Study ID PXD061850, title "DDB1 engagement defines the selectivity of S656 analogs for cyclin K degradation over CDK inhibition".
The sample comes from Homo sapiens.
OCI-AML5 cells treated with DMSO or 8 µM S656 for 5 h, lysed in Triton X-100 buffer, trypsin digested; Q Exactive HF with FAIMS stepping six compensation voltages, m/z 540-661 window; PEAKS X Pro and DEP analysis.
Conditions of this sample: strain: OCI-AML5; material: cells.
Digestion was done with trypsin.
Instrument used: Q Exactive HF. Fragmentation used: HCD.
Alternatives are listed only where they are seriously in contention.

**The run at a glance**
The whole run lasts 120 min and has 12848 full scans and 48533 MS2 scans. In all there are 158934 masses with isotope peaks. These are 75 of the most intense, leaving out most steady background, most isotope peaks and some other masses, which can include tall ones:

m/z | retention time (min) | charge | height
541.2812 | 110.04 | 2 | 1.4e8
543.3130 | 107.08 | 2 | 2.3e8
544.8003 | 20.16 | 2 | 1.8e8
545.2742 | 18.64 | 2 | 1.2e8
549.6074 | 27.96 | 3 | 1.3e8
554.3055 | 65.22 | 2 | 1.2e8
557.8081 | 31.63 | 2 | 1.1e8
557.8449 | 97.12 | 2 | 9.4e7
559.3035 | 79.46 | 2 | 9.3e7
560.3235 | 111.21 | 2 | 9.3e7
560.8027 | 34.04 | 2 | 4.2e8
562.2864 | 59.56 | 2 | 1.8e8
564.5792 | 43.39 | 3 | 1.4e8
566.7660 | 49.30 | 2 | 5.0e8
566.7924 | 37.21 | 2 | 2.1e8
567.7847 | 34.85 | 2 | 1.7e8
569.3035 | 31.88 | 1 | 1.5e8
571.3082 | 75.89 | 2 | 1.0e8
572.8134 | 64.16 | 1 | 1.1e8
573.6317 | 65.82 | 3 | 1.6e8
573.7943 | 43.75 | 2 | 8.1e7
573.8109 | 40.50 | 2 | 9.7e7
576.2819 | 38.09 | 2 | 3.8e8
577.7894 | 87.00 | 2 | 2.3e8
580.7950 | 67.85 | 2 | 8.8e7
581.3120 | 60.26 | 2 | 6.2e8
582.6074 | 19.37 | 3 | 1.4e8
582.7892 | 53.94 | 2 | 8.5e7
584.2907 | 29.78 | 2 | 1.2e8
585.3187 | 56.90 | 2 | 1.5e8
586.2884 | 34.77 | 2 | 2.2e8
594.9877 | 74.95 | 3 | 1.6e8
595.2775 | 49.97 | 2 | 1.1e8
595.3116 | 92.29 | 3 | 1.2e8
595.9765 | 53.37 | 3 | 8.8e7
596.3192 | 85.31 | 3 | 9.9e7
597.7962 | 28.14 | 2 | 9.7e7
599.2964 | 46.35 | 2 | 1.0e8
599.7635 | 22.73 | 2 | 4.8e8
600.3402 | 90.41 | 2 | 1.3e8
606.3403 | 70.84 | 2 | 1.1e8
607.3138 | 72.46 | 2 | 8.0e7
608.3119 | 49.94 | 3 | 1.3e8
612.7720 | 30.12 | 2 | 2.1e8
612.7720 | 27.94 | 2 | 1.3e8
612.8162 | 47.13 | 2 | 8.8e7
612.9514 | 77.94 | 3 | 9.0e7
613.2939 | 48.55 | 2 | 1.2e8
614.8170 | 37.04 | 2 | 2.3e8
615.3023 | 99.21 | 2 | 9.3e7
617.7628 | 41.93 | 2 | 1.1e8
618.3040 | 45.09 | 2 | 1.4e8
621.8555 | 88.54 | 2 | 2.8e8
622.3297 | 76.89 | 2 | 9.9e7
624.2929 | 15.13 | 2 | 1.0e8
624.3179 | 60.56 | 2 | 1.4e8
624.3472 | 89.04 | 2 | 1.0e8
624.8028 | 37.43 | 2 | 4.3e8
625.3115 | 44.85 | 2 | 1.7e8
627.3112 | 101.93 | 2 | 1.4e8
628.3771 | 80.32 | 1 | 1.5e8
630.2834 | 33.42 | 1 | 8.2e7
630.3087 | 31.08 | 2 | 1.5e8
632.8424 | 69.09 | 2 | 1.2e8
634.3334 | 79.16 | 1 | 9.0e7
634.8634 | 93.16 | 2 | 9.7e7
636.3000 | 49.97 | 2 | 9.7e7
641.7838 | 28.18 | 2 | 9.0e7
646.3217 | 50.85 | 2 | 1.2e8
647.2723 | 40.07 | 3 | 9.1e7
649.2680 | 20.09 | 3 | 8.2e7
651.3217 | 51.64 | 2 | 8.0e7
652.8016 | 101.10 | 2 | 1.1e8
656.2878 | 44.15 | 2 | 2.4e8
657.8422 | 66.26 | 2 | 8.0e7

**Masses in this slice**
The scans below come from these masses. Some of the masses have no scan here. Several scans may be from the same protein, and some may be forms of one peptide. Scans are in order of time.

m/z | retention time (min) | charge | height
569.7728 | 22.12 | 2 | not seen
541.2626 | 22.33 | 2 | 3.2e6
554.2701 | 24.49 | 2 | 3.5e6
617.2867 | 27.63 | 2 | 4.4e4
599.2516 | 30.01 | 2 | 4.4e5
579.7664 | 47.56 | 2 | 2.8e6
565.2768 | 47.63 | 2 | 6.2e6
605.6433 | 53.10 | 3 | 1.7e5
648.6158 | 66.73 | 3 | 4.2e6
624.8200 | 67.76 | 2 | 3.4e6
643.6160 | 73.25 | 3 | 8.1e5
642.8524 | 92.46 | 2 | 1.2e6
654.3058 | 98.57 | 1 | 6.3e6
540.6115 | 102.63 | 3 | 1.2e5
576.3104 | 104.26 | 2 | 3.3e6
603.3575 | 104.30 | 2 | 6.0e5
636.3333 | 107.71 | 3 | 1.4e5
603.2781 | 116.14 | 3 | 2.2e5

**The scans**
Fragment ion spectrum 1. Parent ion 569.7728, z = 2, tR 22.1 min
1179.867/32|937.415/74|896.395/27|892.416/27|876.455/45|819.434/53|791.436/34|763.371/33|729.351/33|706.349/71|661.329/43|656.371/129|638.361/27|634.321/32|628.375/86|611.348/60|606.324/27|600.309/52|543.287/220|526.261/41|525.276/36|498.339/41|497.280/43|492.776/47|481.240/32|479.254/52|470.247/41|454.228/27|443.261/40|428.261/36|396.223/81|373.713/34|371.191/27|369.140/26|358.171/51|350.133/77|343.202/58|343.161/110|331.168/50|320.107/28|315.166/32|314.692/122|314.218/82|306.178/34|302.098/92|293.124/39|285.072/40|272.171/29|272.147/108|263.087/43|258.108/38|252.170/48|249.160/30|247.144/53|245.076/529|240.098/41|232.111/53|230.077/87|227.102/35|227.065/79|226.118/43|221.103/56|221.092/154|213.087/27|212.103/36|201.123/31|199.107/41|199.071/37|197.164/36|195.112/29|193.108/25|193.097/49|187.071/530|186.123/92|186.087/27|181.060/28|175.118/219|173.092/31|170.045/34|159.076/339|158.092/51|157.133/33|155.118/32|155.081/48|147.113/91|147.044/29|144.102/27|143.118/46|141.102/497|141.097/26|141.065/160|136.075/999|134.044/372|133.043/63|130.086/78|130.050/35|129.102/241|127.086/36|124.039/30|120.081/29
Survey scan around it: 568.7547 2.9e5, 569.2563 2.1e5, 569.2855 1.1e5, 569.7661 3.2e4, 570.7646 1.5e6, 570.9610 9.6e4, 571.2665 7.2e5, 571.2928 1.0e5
Interpretation: [+57.0215]-KKNDIYGED 0.75 or KK[+57.0215]NDIYGED 0.10 or other 0.15
The fragments leave the site open.
Peak identities (best match):
136.08	Imm-Y
245.08	y2-H2O
134.04	y1
543.29	b4
656.37	b5
343.16	int(NDI)
272.15	b4++
186.12	b1
302.10	y3-H2O
628.38	a5
314.22	b2
350.13	int(YGE)
819.43	b6
358.17	int(KND)
876.46	b7
263.09	y2
526.26	b4-NH3
525.28	b4-H2O
428.26	b3
791.44	a6
320.11	y3
638.36	b5-H2O

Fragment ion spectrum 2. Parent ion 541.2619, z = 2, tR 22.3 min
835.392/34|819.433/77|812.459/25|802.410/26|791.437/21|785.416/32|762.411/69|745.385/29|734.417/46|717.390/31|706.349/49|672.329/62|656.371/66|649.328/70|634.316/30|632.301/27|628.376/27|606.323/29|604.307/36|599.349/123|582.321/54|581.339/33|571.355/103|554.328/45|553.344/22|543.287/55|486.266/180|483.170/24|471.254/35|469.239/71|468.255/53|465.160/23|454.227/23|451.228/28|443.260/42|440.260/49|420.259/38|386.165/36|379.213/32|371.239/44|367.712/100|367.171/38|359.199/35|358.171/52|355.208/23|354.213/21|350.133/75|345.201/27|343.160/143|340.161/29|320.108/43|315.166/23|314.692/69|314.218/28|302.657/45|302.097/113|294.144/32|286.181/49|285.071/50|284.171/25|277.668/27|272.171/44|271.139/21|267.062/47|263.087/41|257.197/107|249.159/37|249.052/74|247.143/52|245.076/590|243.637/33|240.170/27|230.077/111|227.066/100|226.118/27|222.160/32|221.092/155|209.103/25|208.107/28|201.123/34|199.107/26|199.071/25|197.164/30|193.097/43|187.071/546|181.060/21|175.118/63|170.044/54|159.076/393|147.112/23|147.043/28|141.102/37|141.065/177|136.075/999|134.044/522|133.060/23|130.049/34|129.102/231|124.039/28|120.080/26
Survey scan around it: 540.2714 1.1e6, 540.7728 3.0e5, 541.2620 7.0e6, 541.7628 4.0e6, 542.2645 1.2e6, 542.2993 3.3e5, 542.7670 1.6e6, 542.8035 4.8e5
Interpretation: KKNDIYGED 0.99
Peak identities:
136.08	Imm-Y
245.08	y2-H2O
187.07	int(GE)
134.04	y1
159.08	int(GE-CO)
486.27	b4
221.09	int(YG)
343.16	int(NDI)
599.35	b5
302.10	y3-H2O
230.08	int(ND)
257.20	b2
571.36	a5
819.43	b7
350.13	int(YGE)
469.24	b4-NH3
762.41	b6
582.32	b5-NH3
468.26	b4-H2O
358.17	int(KND)
734.42	a6
371.24	b3
193.10	int(YG-CO)
320.11	y3
263.09	y2
471.25	int(KNDI)
581.34	b5-H2O
243.64	b4++
745.39	b6-NH3
240.17	b2-NH3
802.41	b7-NH3
483.17	y4
465.16	y4-H2O
791.44	a7
354.21	b3-NH3

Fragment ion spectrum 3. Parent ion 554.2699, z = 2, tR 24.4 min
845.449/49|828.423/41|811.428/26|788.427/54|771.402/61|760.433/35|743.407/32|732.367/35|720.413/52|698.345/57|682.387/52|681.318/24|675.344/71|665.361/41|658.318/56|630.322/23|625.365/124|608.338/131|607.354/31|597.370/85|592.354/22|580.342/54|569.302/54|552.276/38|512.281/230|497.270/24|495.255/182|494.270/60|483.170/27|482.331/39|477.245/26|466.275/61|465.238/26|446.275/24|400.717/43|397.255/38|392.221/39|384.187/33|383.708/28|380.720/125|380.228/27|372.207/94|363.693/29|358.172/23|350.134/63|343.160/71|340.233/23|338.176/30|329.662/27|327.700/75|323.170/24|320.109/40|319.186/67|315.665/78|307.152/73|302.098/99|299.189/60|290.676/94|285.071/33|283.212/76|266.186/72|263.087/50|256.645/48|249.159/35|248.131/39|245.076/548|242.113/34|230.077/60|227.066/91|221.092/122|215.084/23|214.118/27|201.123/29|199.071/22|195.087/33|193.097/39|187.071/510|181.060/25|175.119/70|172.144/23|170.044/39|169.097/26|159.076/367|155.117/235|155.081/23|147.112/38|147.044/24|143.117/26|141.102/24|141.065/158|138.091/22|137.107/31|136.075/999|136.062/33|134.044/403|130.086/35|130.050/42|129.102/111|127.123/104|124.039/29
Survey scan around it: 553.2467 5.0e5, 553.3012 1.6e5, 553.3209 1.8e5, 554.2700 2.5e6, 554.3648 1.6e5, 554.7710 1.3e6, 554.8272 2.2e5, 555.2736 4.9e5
Relative to scan 2, this peptide measures about 26.02 Da heavier. Shared peaks include scan 2's y1, y2, y3 and y4. Moved by the same mass, divided by the ion's charge: scan 2's b2 to 283.21, b3 to 397.26, b4 to 512.28, b4++ to 256.65, b5 to 625.37.
Interpretation: [+26.0157]-KKNDIYGED 0.90
Peak identities:
136.08	Imm-Y
245.08	y2-H2O
187.07	int(GE)
134.04	y1
159.08	int(GE-CO)
155.12	b1
512.28	b4
495.26	b4-NH3
608.34	b5-NH3
625.37	b5
221.09	int(YG)
127.12	a1
302.10	y3-H2O
597.37	a5
283.21	b2
266.19	b2-NH3
343.16	int(NDI)
350.13	int(YGE)
771.40	b6-NH3
230.08	int(ND)
494.27	b4-H2O
788.43	b6
263.09	y2
845.45	b7
256.65	b4++
828.42	b7-NH3
320.11	y3
248.13	b4-NH3++
193.10	int(YG-CO)
397.26	b3
760.43	a6
607.35	b5-H2O
380.23	b3-NH3
483.17	y4
358.17	int(KND)

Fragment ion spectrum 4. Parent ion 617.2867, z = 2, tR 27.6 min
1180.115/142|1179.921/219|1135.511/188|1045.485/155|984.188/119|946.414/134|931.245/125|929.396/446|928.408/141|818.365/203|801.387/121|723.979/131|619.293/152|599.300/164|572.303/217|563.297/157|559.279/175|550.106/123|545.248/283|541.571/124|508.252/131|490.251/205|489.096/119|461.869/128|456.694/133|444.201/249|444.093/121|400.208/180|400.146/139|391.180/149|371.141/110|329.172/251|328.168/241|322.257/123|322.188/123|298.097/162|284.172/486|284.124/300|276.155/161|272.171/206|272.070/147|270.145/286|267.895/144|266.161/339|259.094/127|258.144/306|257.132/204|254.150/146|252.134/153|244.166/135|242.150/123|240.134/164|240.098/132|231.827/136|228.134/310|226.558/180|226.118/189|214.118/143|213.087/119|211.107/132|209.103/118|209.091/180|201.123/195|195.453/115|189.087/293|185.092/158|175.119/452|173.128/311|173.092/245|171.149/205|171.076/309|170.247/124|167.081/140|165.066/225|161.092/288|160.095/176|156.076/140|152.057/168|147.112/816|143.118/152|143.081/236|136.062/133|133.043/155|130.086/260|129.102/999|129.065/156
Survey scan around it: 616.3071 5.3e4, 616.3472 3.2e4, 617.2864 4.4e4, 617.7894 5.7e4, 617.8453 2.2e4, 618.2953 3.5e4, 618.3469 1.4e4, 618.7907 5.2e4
Interpretation: STVQC[+57.0215]LTC[+57.0215]HK 0.99
Peak identities:
129.10	y1-H2O
147.11	y1
284.17	y2
929.40	y7-NH3
266.16	y2-H2O
171.08	b2-H2O
189.09	b2
161.09	a2
270.15	b3-H2O
545.25	y4
130.09	y1-NH3
444.20	y3
818.37	y6
133.04	Imm-C(cam)
1045.49	y8
928.41	y7-H2O
946.41	y7

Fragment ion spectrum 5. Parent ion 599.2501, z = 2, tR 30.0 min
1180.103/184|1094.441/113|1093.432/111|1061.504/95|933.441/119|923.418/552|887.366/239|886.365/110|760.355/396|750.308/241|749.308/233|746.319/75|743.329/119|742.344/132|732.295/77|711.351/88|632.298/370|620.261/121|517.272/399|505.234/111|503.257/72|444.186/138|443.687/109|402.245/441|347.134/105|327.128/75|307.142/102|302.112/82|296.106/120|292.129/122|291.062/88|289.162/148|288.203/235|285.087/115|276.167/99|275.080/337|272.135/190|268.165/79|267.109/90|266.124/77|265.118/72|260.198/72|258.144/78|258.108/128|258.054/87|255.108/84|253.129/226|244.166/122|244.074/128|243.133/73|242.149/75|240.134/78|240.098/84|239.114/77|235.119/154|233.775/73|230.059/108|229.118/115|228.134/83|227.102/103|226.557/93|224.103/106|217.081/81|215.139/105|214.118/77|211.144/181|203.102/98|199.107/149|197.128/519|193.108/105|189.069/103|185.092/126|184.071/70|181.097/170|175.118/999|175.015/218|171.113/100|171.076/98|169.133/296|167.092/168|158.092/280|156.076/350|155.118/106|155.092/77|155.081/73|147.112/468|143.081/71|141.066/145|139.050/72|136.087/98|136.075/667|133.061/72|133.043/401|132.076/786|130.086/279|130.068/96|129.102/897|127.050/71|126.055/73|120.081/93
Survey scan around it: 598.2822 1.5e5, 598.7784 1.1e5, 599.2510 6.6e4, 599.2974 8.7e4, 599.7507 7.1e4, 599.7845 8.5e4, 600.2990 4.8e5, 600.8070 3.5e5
Interpretation: NC[+57.0215]YQDDINR 0.99
Peak identities:
175.12	y1
136.08	Imm-Y
923.42	y7
402.25	y3
133.04	Imm-C(cam)
517.27	y4
760.36	y6
632.30	y5
275.08	b2
158.09	y1-NH3
272.14	y2-NH3
289.16	y2
742.34	y6-H2O
743.33	y6-NH3
258.05	b2-NH3

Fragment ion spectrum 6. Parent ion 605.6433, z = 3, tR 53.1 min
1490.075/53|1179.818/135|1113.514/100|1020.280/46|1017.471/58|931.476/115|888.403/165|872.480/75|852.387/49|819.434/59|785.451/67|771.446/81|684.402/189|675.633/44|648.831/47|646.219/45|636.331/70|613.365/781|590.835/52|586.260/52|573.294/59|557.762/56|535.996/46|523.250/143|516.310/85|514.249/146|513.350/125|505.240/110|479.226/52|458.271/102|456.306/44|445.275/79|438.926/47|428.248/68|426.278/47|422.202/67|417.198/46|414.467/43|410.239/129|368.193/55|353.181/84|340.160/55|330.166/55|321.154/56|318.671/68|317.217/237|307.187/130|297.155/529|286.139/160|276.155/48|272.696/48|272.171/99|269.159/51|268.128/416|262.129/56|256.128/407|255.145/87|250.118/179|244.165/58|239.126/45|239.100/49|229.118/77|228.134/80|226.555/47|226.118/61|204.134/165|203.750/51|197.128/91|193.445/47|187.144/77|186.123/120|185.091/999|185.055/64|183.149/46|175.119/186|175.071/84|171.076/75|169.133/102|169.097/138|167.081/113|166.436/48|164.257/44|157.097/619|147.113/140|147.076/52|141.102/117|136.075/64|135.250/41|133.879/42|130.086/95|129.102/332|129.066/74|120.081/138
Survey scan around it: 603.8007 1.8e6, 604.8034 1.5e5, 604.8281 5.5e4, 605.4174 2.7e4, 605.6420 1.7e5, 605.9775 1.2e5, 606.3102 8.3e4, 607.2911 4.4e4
Interpretation: [+26.0157]-SAAPSTLDSSSTAPAQLGK 0.85 or other 0.15
Peak identities:
185.09	b2
613.37	y6
157.10	a2
297.16	int(PAQ)
268.13	int(PST-H2O)
256.13	b3
129.10	y1-H2O
317.22	y3
684.40	y7
204.13	y2
286.14	int(PST)
514.25	int(PSTLD)
523.25	b6-H2O
147.11	y1
169.10	int(AP)
307.19	y6++
410.24	int(PAQL)
186.12	y2-H2O
141.10	int(AP-CO)
167.08	b2-H2O
130.09	y1-NH3
516.31	y5
353.18	b4
175.07	int(SS)
228.13	a3
445.28	y4
229.12	int(LD)
872.48	y9
636.33	b7-H2O
428.25	y4-NH3
785.45	y8
422.20	b5-H2O
330.17	int(TLD)
368.19	int(APAQ)
147.08	int(SS-CO)
417.20	int(STLD)

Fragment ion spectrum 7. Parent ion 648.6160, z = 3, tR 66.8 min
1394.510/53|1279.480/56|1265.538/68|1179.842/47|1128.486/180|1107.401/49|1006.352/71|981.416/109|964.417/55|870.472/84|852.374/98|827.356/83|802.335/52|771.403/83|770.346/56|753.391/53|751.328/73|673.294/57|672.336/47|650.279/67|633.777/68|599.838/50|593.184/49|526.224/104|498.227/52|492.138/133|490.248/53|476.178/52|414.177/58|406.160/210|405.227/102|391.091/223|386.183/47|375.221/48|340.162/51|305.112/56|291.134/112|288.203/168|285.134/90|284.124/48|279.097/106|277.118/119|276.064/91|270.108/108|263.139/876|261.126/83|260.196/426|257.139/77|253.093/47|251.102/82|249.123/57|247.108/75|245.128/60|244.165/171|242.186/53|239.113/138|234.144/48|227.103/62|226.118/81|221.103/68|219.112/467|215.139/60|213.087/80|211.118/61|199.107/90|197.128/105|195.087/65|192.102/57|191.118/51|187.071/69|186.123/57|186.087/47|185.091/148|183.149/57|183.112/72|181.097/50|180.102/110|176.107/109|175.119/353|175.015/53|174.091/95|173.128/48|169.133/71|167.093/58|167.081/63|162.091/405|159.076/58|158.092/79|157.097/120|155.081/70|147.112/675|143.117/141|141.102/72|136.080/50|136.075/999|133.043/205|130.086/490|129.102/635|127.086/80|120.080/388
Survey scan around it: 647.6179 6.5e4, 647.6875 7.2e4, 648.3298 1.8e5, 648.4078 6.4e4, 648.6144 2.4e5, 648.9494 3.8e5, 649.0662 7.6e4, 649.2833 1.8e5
Interpretation: [+26.0157]-TYDATTHFETTC[+57.0215]DDIK 0.90
Peak identities:
136.08	Imm-Y
263.14	a2
147.11	y1
129.10	y1-H2O
130.09	y1-NH3
260.20	y2
120.08	Imm-F
391.09	int(C[+57.0215]DD)
406.16	b3
133.04	Imm-C(cam)
1128.49	y9
492.14	int(TC[+57.0215]DD)
291.13	b2
981.42	y8
852.37	y7
827.36	y14++
751.33	y6
1265.54	y10
650.28	y5
414.18	int(HFE)
242.19	y2-H2O
490.25	y4
340.16	int(TTH)
375.22	y3
386.18	int(THF)

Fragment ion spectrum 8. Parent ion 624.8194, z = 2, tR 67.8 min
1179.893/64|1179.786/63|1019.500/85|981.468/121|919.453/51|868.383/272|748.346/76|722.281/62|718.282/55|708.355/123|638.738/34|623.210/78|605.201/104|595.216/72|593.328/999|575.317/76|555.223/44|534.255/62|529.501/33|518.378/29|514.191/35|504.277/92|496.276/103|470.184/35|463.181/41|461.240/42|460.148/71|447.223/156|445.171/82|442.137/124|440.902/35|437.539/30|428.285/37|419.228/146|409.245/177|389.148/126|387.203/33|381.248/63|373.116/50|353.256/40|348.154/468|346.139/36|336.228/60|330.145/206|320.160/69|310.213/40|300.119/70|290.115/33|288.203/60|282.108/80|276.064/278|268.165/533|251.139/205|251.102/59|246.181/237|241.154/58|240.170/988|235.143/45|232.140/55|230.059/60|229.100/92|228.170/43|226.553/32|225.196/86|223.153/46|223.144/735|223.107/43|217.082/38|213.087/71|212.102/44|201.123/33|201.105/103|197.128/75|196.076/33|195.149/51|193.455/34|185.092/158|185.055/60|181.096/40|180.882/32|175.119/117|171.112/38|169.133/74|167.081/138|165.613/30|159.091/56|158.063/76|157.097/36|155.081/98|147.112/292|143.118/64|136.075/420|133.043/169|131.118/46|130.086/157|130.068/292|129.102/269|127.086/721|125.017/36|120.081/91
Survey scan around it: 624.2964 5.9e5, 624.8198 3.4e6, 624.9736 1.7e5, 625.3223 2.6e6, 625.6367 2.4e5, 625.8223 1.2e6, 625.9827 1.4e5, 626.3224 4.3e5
Interpretation: [+26.0157]-QLIC[+57.0215]DPSYVK 0.90
Peak identities:
593.33	y5
240.17	a2
127.09	a1
268.17	b2
348.15	int(PSY)
136.08	Imm-Y
147.11	y1
276.06	int(C[+57.0215]D)
868.38	y7
129.10	y1-H2O
246.18	y2
330.15	int(PSY-H2O)
251.14	b2-NH3
409.25	y3
133.04	Imm-C(cam)
185.09	int(PS)
130.09	y1-NH3
447.22	int(PSYV)
167.08	int(PS-H2O)
389.15	int(IC[+57.0215]D)
708.36	y6
981.47	y8
496.28	y4
155.08	b1
282.11	int(DPS-H2O)
575.32	y5-H2O
213.09	int(DP)
460.15	int(C[+57.0215]DPS)
300.12	int(DPS)
381.25	b3
251.10	int(SY)
373.12	int(C[+57.0215]DP)
223.11	int(SY-CO)
228.17	y2-H2O
463.18	int(DPSY)
353.26	a3
157.10	int(PS-CO)
387.20	int(LIC[+57.0215])

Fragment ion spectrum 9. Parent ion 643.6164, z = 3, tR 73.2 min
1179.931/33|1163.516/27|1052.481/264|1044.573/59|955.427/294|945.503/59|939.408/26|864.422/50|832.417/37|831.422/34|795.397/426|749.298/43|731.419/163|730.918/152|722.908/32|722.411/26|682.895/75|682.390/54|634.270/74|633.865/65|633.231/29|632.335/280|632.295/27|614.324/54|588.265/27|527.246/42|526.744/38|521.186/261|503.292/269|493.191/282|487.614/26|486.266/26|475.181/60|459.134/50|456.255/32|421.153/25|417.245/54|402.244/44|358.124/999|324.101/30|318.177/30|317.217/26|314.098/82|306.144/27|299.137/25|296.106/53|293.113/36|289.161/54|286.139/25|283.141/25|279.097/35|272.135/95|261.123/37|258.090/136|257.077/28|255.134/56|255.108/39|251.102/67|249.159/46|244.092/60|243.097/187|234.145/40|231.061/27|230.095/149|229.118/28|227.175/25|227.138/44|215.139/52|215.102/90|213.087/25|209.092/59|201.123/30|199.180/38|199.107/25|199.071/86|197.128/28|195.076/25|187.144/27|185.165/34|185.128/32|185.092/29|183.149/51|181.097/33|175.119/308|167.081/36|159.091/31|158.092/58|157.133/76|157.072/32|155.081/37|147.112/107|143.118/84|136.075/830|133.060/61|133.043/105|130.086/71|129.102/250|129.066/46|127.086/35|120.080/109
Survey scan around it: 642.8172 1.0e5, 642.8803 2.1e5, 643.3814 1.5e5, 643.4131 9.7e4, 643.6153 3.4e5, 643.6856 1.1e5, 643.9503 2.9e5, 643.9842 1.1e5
Interpretation: [+26.0157]-TDDYLDQPC[+57.0215]YETINR 0.90
Peak identities:
358.12	b3
136.08	Imm-Y
795.40	y6
175.12	y1
955.43	y7
493.19	a4
632.34	y5
503.29	y4
1052.48	y8
521.19	b4
243.10	b2
230.10	int(PC[+57.0215]-CO)
258.09	int(PC[+57.0215])
133.04	Imm-C(cam)
272.14	y2-NH3
215.10	a2
634.27	b5
251.10	int(DY-CO)
244.09	int(DQ)
158.09	y1-NH3
289.16	y2
614.32	y5-H2O
296.11	int(C[+57.0215]Y-CO)
215.14	int(TI)
402.24	y3
749.30	b6
527.25	y8++ iso1
526.74	y8++
293.11	int(YE)
279.10	int(DY)
201.12	int(LD-CO)
324.10	int(C[+57.0215]Y)
229.12	int(LD)
197.13	int(TI-H2O)
187.14	int(TI-CO)
231.06	int(DD)
1163.52	y9-NH3
486.27	y4-NH3
421.15	int(PC[+57.0215]Y)

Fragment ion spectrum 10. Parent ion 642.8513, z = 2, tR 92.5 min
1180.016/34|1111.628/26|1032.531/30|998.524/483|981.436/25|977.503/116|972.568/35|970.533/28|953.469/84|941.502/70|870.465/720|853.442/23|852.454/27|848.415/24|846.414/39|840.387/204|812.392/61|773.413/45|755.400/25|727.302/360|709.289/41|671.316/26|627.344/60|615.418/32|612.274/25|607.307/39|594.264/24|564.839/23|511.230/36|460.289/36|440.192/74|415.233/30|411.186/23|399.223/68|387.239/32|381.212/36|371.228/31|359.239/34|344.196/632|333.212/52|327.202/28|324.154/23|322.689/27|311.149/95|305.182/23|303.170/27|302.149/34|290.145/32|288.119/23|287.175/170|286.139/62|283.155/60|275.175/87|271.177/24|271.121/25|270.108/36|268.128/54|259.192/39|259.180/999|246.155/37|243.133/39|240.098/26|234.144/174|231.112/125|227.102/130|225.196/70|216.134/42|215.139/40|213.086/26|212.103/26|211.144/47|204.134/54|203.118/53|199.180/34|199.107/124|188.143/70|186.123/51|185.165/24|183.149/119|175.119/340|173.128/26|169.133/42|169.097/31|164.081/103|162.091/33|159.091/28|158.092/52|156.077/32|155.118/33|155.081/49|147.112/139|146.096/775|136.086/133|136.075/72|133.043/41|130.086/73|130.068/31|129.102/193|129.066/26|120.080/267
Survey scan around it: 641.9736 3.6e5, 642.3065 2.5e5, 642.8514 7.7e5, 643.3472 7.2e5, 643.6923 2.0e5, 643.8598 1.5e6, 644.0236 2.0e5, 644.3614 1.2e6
Interpretation: [+26.0157]-LFGAPEPSTIAR 0.85 or other 0.15
Peak identities:
259.18	a2
870.47	y8
344.20	b3
998.52	y10
175.12	y1
120.08	Imm-F
287.18	b2
227.10	int(PE)
199.11	int(PE-CO)
941.50	y9
399.22	int(PSTI)
286.14	int(PST)
627.34	y6-NH3
268.13	int(PST-H2O)
158.09	y1-NH3
773.41	y7
215.14	int(TI)
246.16	y2
460.29	y4
359.24	y3
387.24	a4
169.10	int(AP)
415.23	b4
322.69	y6++
852.45	y8-H2O
129.07	int(GA)
755.40	y7-H2O
853.44	y8-NH3
324.15	int(PEP)
411.19	int(PEPS)

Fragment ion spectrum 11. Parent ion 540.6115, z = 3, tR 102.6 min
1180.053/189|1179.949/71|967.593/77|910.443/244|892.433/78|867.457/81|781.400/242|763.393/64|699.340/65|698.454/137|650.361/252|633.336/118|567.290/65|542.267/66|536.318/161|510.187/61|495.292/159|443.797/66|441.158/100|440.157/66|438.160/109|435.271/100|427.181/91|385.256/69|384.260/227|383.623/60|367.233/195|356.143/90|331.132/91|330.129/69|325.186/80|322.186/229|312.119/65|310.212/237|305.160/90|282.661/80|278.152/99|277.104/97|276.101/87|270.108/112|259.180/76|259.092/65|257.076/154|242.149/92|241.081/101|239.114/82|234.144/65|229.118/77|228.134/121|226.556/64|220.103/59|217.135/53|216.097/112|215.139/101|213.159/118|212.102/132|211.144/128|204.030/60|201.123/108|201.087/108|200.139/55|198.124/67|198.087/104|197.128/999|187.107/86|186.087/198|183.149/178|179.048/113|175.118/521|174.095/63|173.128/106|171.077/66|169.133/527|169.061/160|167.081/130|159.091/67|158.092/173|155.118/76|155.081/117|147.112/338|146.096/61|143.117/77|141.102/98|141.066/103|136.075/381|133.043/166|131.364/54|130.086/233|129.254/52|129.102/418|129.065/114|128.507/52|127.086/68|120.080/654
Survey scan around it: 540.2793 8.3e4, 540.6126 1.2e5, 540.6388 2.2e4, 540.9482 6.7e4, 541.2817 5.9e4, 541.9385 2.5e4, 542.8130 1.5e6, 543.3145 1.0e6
Interpretation: [+26.0157]-LGIGQSQEMNTLFR 0.90
Peak identities:
197.13	b2
120.08	Imm-F
169.13	a2
175.12	y1
650.36	y5
910.44	y7
781.40	y6
310.21	b3
322.19	y2
367.23	b4
158.09	y1-NH3
536.32	y4
495.29	b5
228.13	int(GIG)
633.34	y5-NH3
435.27	y3
305.16	y2-NH3
892.43	y7-H2O
763.39	y6-H2O

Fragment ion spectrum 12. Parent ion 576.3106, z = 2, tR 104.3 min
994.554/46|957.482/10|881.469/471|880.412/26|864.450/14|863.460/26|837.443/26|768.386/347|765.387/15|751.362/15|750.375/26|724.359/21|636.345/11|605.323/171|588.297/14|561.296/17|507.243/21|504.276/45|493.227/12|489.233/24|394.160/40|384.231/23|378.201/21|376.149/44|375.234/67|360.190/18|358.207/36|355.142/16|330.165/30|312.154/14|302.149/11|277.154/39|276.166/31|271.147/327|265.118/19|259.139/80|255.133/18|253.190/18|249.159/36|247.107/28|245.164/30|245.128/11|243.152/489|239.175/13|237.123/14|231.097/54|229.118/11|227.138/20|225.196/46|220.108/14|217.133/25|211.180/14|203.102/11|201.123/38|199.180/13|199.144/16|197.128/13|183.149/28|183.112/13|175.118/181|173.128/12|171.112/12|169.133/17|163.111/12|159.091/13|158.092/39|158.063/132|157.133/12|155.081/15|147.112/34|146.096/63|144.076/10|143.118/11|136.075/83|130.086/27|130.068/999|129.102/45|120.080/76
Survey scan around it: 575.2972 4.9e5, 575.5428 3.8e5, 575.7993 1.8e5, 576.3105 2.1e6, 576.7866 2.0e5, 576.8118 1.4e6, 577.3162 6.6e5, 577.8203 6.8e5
Interpretation: [+26.0157]-MLLYTEVTR 0.90
Peak identities:
130.07	a1
243.15	a2
881.47	y7
768.39	y6
271.15	b2
175.12	y1
605.32	y5
158.06	b1
136.08	Imm-Y
259.14	y2-NH3
375.23	y3
231.10	int(TE)
994.55	y8
504.28	y4
376.15	int(YTE-H2O)
394.16	int(YTE)
277.15	int(LY)
158.09	y1-NH3
201.12	int(VT)
249.16	int(LY-CO)
358.21	y3-NH3
276.17	y2
330.17	int(TEV)
247.11	int(YT-H2O)
750.38	y6-H2O
863.46	y7-H2O
384.23	b3
378.20	int(LYT)
507.24	int(LYTE)
265.12	int(YT)
360.19	int(LYT-H2O)
751.36	y6-NH3
312.15	int(TEV-H2O)
864.45	y7-NH3
588.30	y5-NH3
237.12	int(YT-CO)
183.11	int(VT-H2O)
493.23	int(YTEV)
173.13	int(VT-CO)
229.12	int(EV)
203.10	int(TE-CO)

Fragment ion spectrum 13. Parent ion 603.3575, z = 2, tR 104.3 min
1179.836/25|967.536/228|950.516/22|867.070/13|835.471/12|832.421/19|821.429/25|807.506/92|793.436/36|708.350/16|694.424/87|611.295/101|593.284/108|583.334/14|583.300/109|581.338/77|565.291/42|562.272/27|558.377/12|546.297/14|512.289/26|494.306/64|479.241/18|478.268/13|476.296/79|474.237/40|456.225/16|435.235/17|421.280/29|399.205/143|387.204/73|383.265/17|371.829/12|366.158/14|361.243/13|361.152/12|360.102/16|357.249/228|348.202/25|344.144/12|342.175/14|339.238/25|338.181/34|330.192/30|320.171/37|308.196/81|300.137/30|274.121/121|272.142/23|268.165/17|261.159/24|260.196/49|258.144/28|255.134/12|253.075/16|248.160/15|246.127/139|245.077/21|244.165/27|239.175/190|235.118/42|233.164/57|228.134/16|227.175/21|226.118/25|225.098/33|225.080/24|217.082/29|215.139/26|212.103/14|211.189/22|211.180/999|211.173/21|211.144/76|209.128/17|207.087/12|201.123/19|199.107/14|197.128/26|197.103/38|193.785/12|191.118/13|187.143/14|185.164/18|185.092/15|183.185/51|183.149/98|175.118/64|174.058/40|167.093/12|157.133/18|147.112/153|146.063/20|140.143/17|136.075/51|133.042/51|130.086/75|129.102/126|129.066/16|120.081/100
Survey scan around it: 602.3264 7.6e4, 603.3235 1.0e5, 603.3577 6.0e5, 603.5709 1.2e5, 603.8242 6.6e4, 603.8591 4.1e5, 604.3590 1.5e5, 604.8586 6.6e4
Interpretation: [+26.0157]-VIC[+57.0215]ILSHPIK 0.85 or other 0.15
Peak identities:
211.18	a2
357.25	y3
967.54	y8
239.18	b2
147.11	y1
399.21	b3
246.13	int(IC[+57.0215]-CO)
129.10	y1-H2O
274.12	int(IC[+57.0215])
183.15	int(PI-CO)
807.51	y7
694.42	y6
476.30	y4-H2O
581.34	y5
211.14	int(PI)
130.09	y1-NH3
387.20	int(IC[+57.0215]I)
494.31	y4
133.04	Imm-C(cam)
260.20	y2
235.12	int(HP)
474.24	int(C[+57.0215]ILS)
197.10	int(SH-CO)
320.17	int(LSH-H2O)
338.18	int(LSH)
225.10	int(SH)
512.29	b4
348.20	int(HPI)
339.24	y3-H2O
950.52	y8-NH3
227.18	int(IL)
201.12	int(LS)
435.24	int(LSHP)
207.09	int(SH-H2O)

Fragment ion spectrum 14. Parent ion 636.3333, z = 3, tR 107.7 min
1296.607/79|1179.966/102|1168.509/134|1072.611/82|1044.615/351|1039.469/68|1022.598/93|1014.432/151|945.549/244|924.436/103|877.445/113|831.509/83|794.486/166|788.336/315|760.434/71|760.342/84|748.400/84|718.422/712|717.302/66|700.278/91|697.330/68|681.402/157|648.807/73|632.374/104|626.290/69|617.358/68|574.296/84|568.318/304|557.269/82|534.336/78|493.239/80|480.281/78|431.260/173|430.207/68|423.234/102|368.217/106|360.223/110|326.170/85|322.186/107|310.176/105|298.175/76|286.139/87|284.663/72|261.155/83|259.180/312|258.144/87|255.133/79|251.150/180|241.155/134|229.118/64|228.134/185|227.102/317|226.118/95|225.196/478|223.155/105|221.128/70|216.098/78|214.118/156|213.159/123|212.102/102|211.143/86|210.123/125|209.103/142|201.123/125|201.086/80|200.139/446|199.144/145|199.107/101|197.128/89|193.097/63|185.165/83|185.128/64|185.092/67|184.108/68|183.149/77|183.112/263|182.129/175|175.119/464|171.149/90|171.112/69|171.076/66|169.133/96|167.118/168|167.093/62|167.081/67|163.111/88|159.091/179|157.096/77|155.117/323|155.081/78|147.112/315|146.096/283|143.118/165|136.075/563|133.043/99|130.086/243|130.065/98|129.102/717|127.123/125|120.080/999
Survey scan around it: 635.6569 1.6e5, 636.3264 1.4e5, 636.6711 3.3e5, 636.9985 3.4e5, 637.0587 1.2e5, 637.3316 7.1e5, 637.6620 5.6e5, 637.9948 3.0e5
Interpretation: [+26.0157]-KWDTC[+57.0215]APEVILHAVGGK 0.65 or other 0.35
Peak identities:
129.10	y1-H2O
155.12	b1
788.34	b6
147.11	y1
568.32	y6
130.09	y1-NH3
159.09	Imm-W
431.26	y5
794.49	y8
681.40	y7
1014.43	b8
127.12	a1
360.22	y4
133.04	Imm-C(cam)
1022.60	y10
700.28	b5-NH3
760.34	a6
261.16	y3
557.27	b4
284.66	y6++
717.30	b5

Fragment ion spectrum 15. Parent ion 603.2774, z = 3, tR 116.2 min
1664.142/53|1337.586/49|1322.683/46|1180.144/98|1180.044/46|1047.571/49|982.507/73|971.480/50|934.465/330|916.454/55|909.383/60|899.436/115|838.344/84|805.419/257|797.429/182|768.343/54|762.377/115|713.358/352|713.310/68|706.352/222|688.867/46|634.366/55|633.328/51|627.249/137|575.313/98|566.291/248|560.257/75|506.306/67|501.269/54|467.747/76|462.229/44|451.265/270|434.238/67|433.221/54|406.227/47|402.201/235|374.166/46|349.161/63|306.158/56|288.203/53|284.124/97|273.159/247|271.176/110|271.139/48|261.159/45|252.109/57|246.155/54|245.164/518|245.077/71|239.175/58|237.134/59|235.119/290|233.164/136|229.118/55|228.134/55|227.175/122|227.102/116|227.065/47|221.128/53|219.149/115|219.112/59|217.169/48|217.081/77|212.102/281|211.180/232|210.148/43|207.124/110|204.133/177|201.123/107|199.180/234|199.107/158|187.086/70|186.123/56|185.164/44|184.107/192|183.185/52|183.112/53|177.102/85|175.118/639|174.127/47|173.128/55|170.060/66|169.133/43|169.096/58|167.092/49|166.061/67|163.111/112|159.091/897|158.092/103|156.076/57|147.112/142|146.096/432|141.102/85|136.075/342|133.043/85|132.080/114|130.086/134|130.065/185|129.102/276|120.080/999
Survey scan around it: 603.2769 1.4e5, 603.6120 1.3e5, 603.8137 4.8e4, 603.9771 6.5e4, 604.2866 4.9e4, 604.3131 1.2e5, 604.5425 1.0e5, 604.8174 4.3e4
Interpretation: [+26.0157]-ANPHNYDAWFDYLR 0.85 or other 0.15
Peak identities:
120.08	Imm-F
159.09	Imm-W
175.12	y1
713.36	y5
136.08	Imm-Y
212.10	b2
451.27	y3
566.29	y4
184.11	a2
627.25	int(PHNYD)
899.44	y6
271.18	y2-NH3
158.09	y1-NH3
838.34	b7
560.26	b5
434.24	y3-NH3
349.16	int(NPH)
909.38	b8
288.20	y2

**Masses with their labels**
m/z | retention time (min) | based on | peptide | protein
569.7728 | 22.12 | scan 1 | [+57.0215]-KKNDIYGED (site uncertain) | GDI2
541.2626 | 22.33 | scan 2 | KKNDIYGED | GDI2
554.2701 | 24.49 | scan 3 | [+26.0157]-KKNDIYGED | GDI2
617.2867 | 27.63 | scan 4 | STVQC[+57.0215]LTC[+57.0215]HK | USP8
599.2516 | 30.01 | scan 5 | NC[+57.0215]YQDDINR | USP8
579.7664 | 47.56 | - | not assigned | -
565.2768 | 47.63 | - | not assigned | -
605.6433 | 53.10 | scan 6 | [+26.0157]-SAAPSTLDSSSTAPAQLGK | SRPRB
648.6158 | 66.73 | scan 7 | [+26.0157]-TYDATTHFETTC[+57.0215]DDIK | GDI2
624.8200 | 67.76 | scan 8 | [+26.0157]-QLIC[+57.0215]DPSYVK | GDI2
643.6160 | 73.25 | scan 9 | [+26.0157]-TDDYLDQPC[+57.0215]YETINR | GDI2
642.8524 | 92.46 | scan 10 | [+26.0157]-LFGAPEPSTIAR | LARP1
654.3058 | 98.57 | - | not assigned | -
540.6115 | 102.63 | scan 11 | [+26.0157]-LGIGQSQEMNTLFR | LARP1 (or a close relative)
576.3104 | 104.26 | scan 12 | [+26.0157]-MLLYTEVTR | GDI2 (or a close relative)
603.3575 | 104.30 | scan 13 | [+26.0157]-VIC[+57.0215]ILSHPIK | GDI2
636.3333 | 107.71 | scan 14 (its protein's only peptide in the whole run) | [+26.0157]-KWDTC[+57.0215]APEVILHAVGGK (uncertain) | BPNT1, if the peptide is right (rests on one peptide)
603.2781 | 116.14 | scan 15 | [+26.0157]-ANPHNYDAWFDYLR | CRNKL1

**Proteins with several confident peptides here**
- Scans 1, 2, 3, 7, 8, 9, 12 and 13: 6 peptides of Rab GDP dissociation inhibitor beta (GDI2, P50395). These scans cover residues 90-98, 194-208, 279-288, 300-309, 403-418 and 437-445 of its 445 residues. 1 of the peptides could also come from a close relative.
- Scans 4 and 5: 2 peptides of Ubiquitin carboxyl-terminal hydrolase 8 (USP8, P40818). These scans cover residues 808-816 and 932-941 of its 1118 residues.
- Scans 10 and 11: 2 peptides of La-related protein 1 (LARP1, Q6PKG0). These scans cover residues 754-765 and 904-917 of its 1096 residues. 1 of the peptides could also come from a close relative.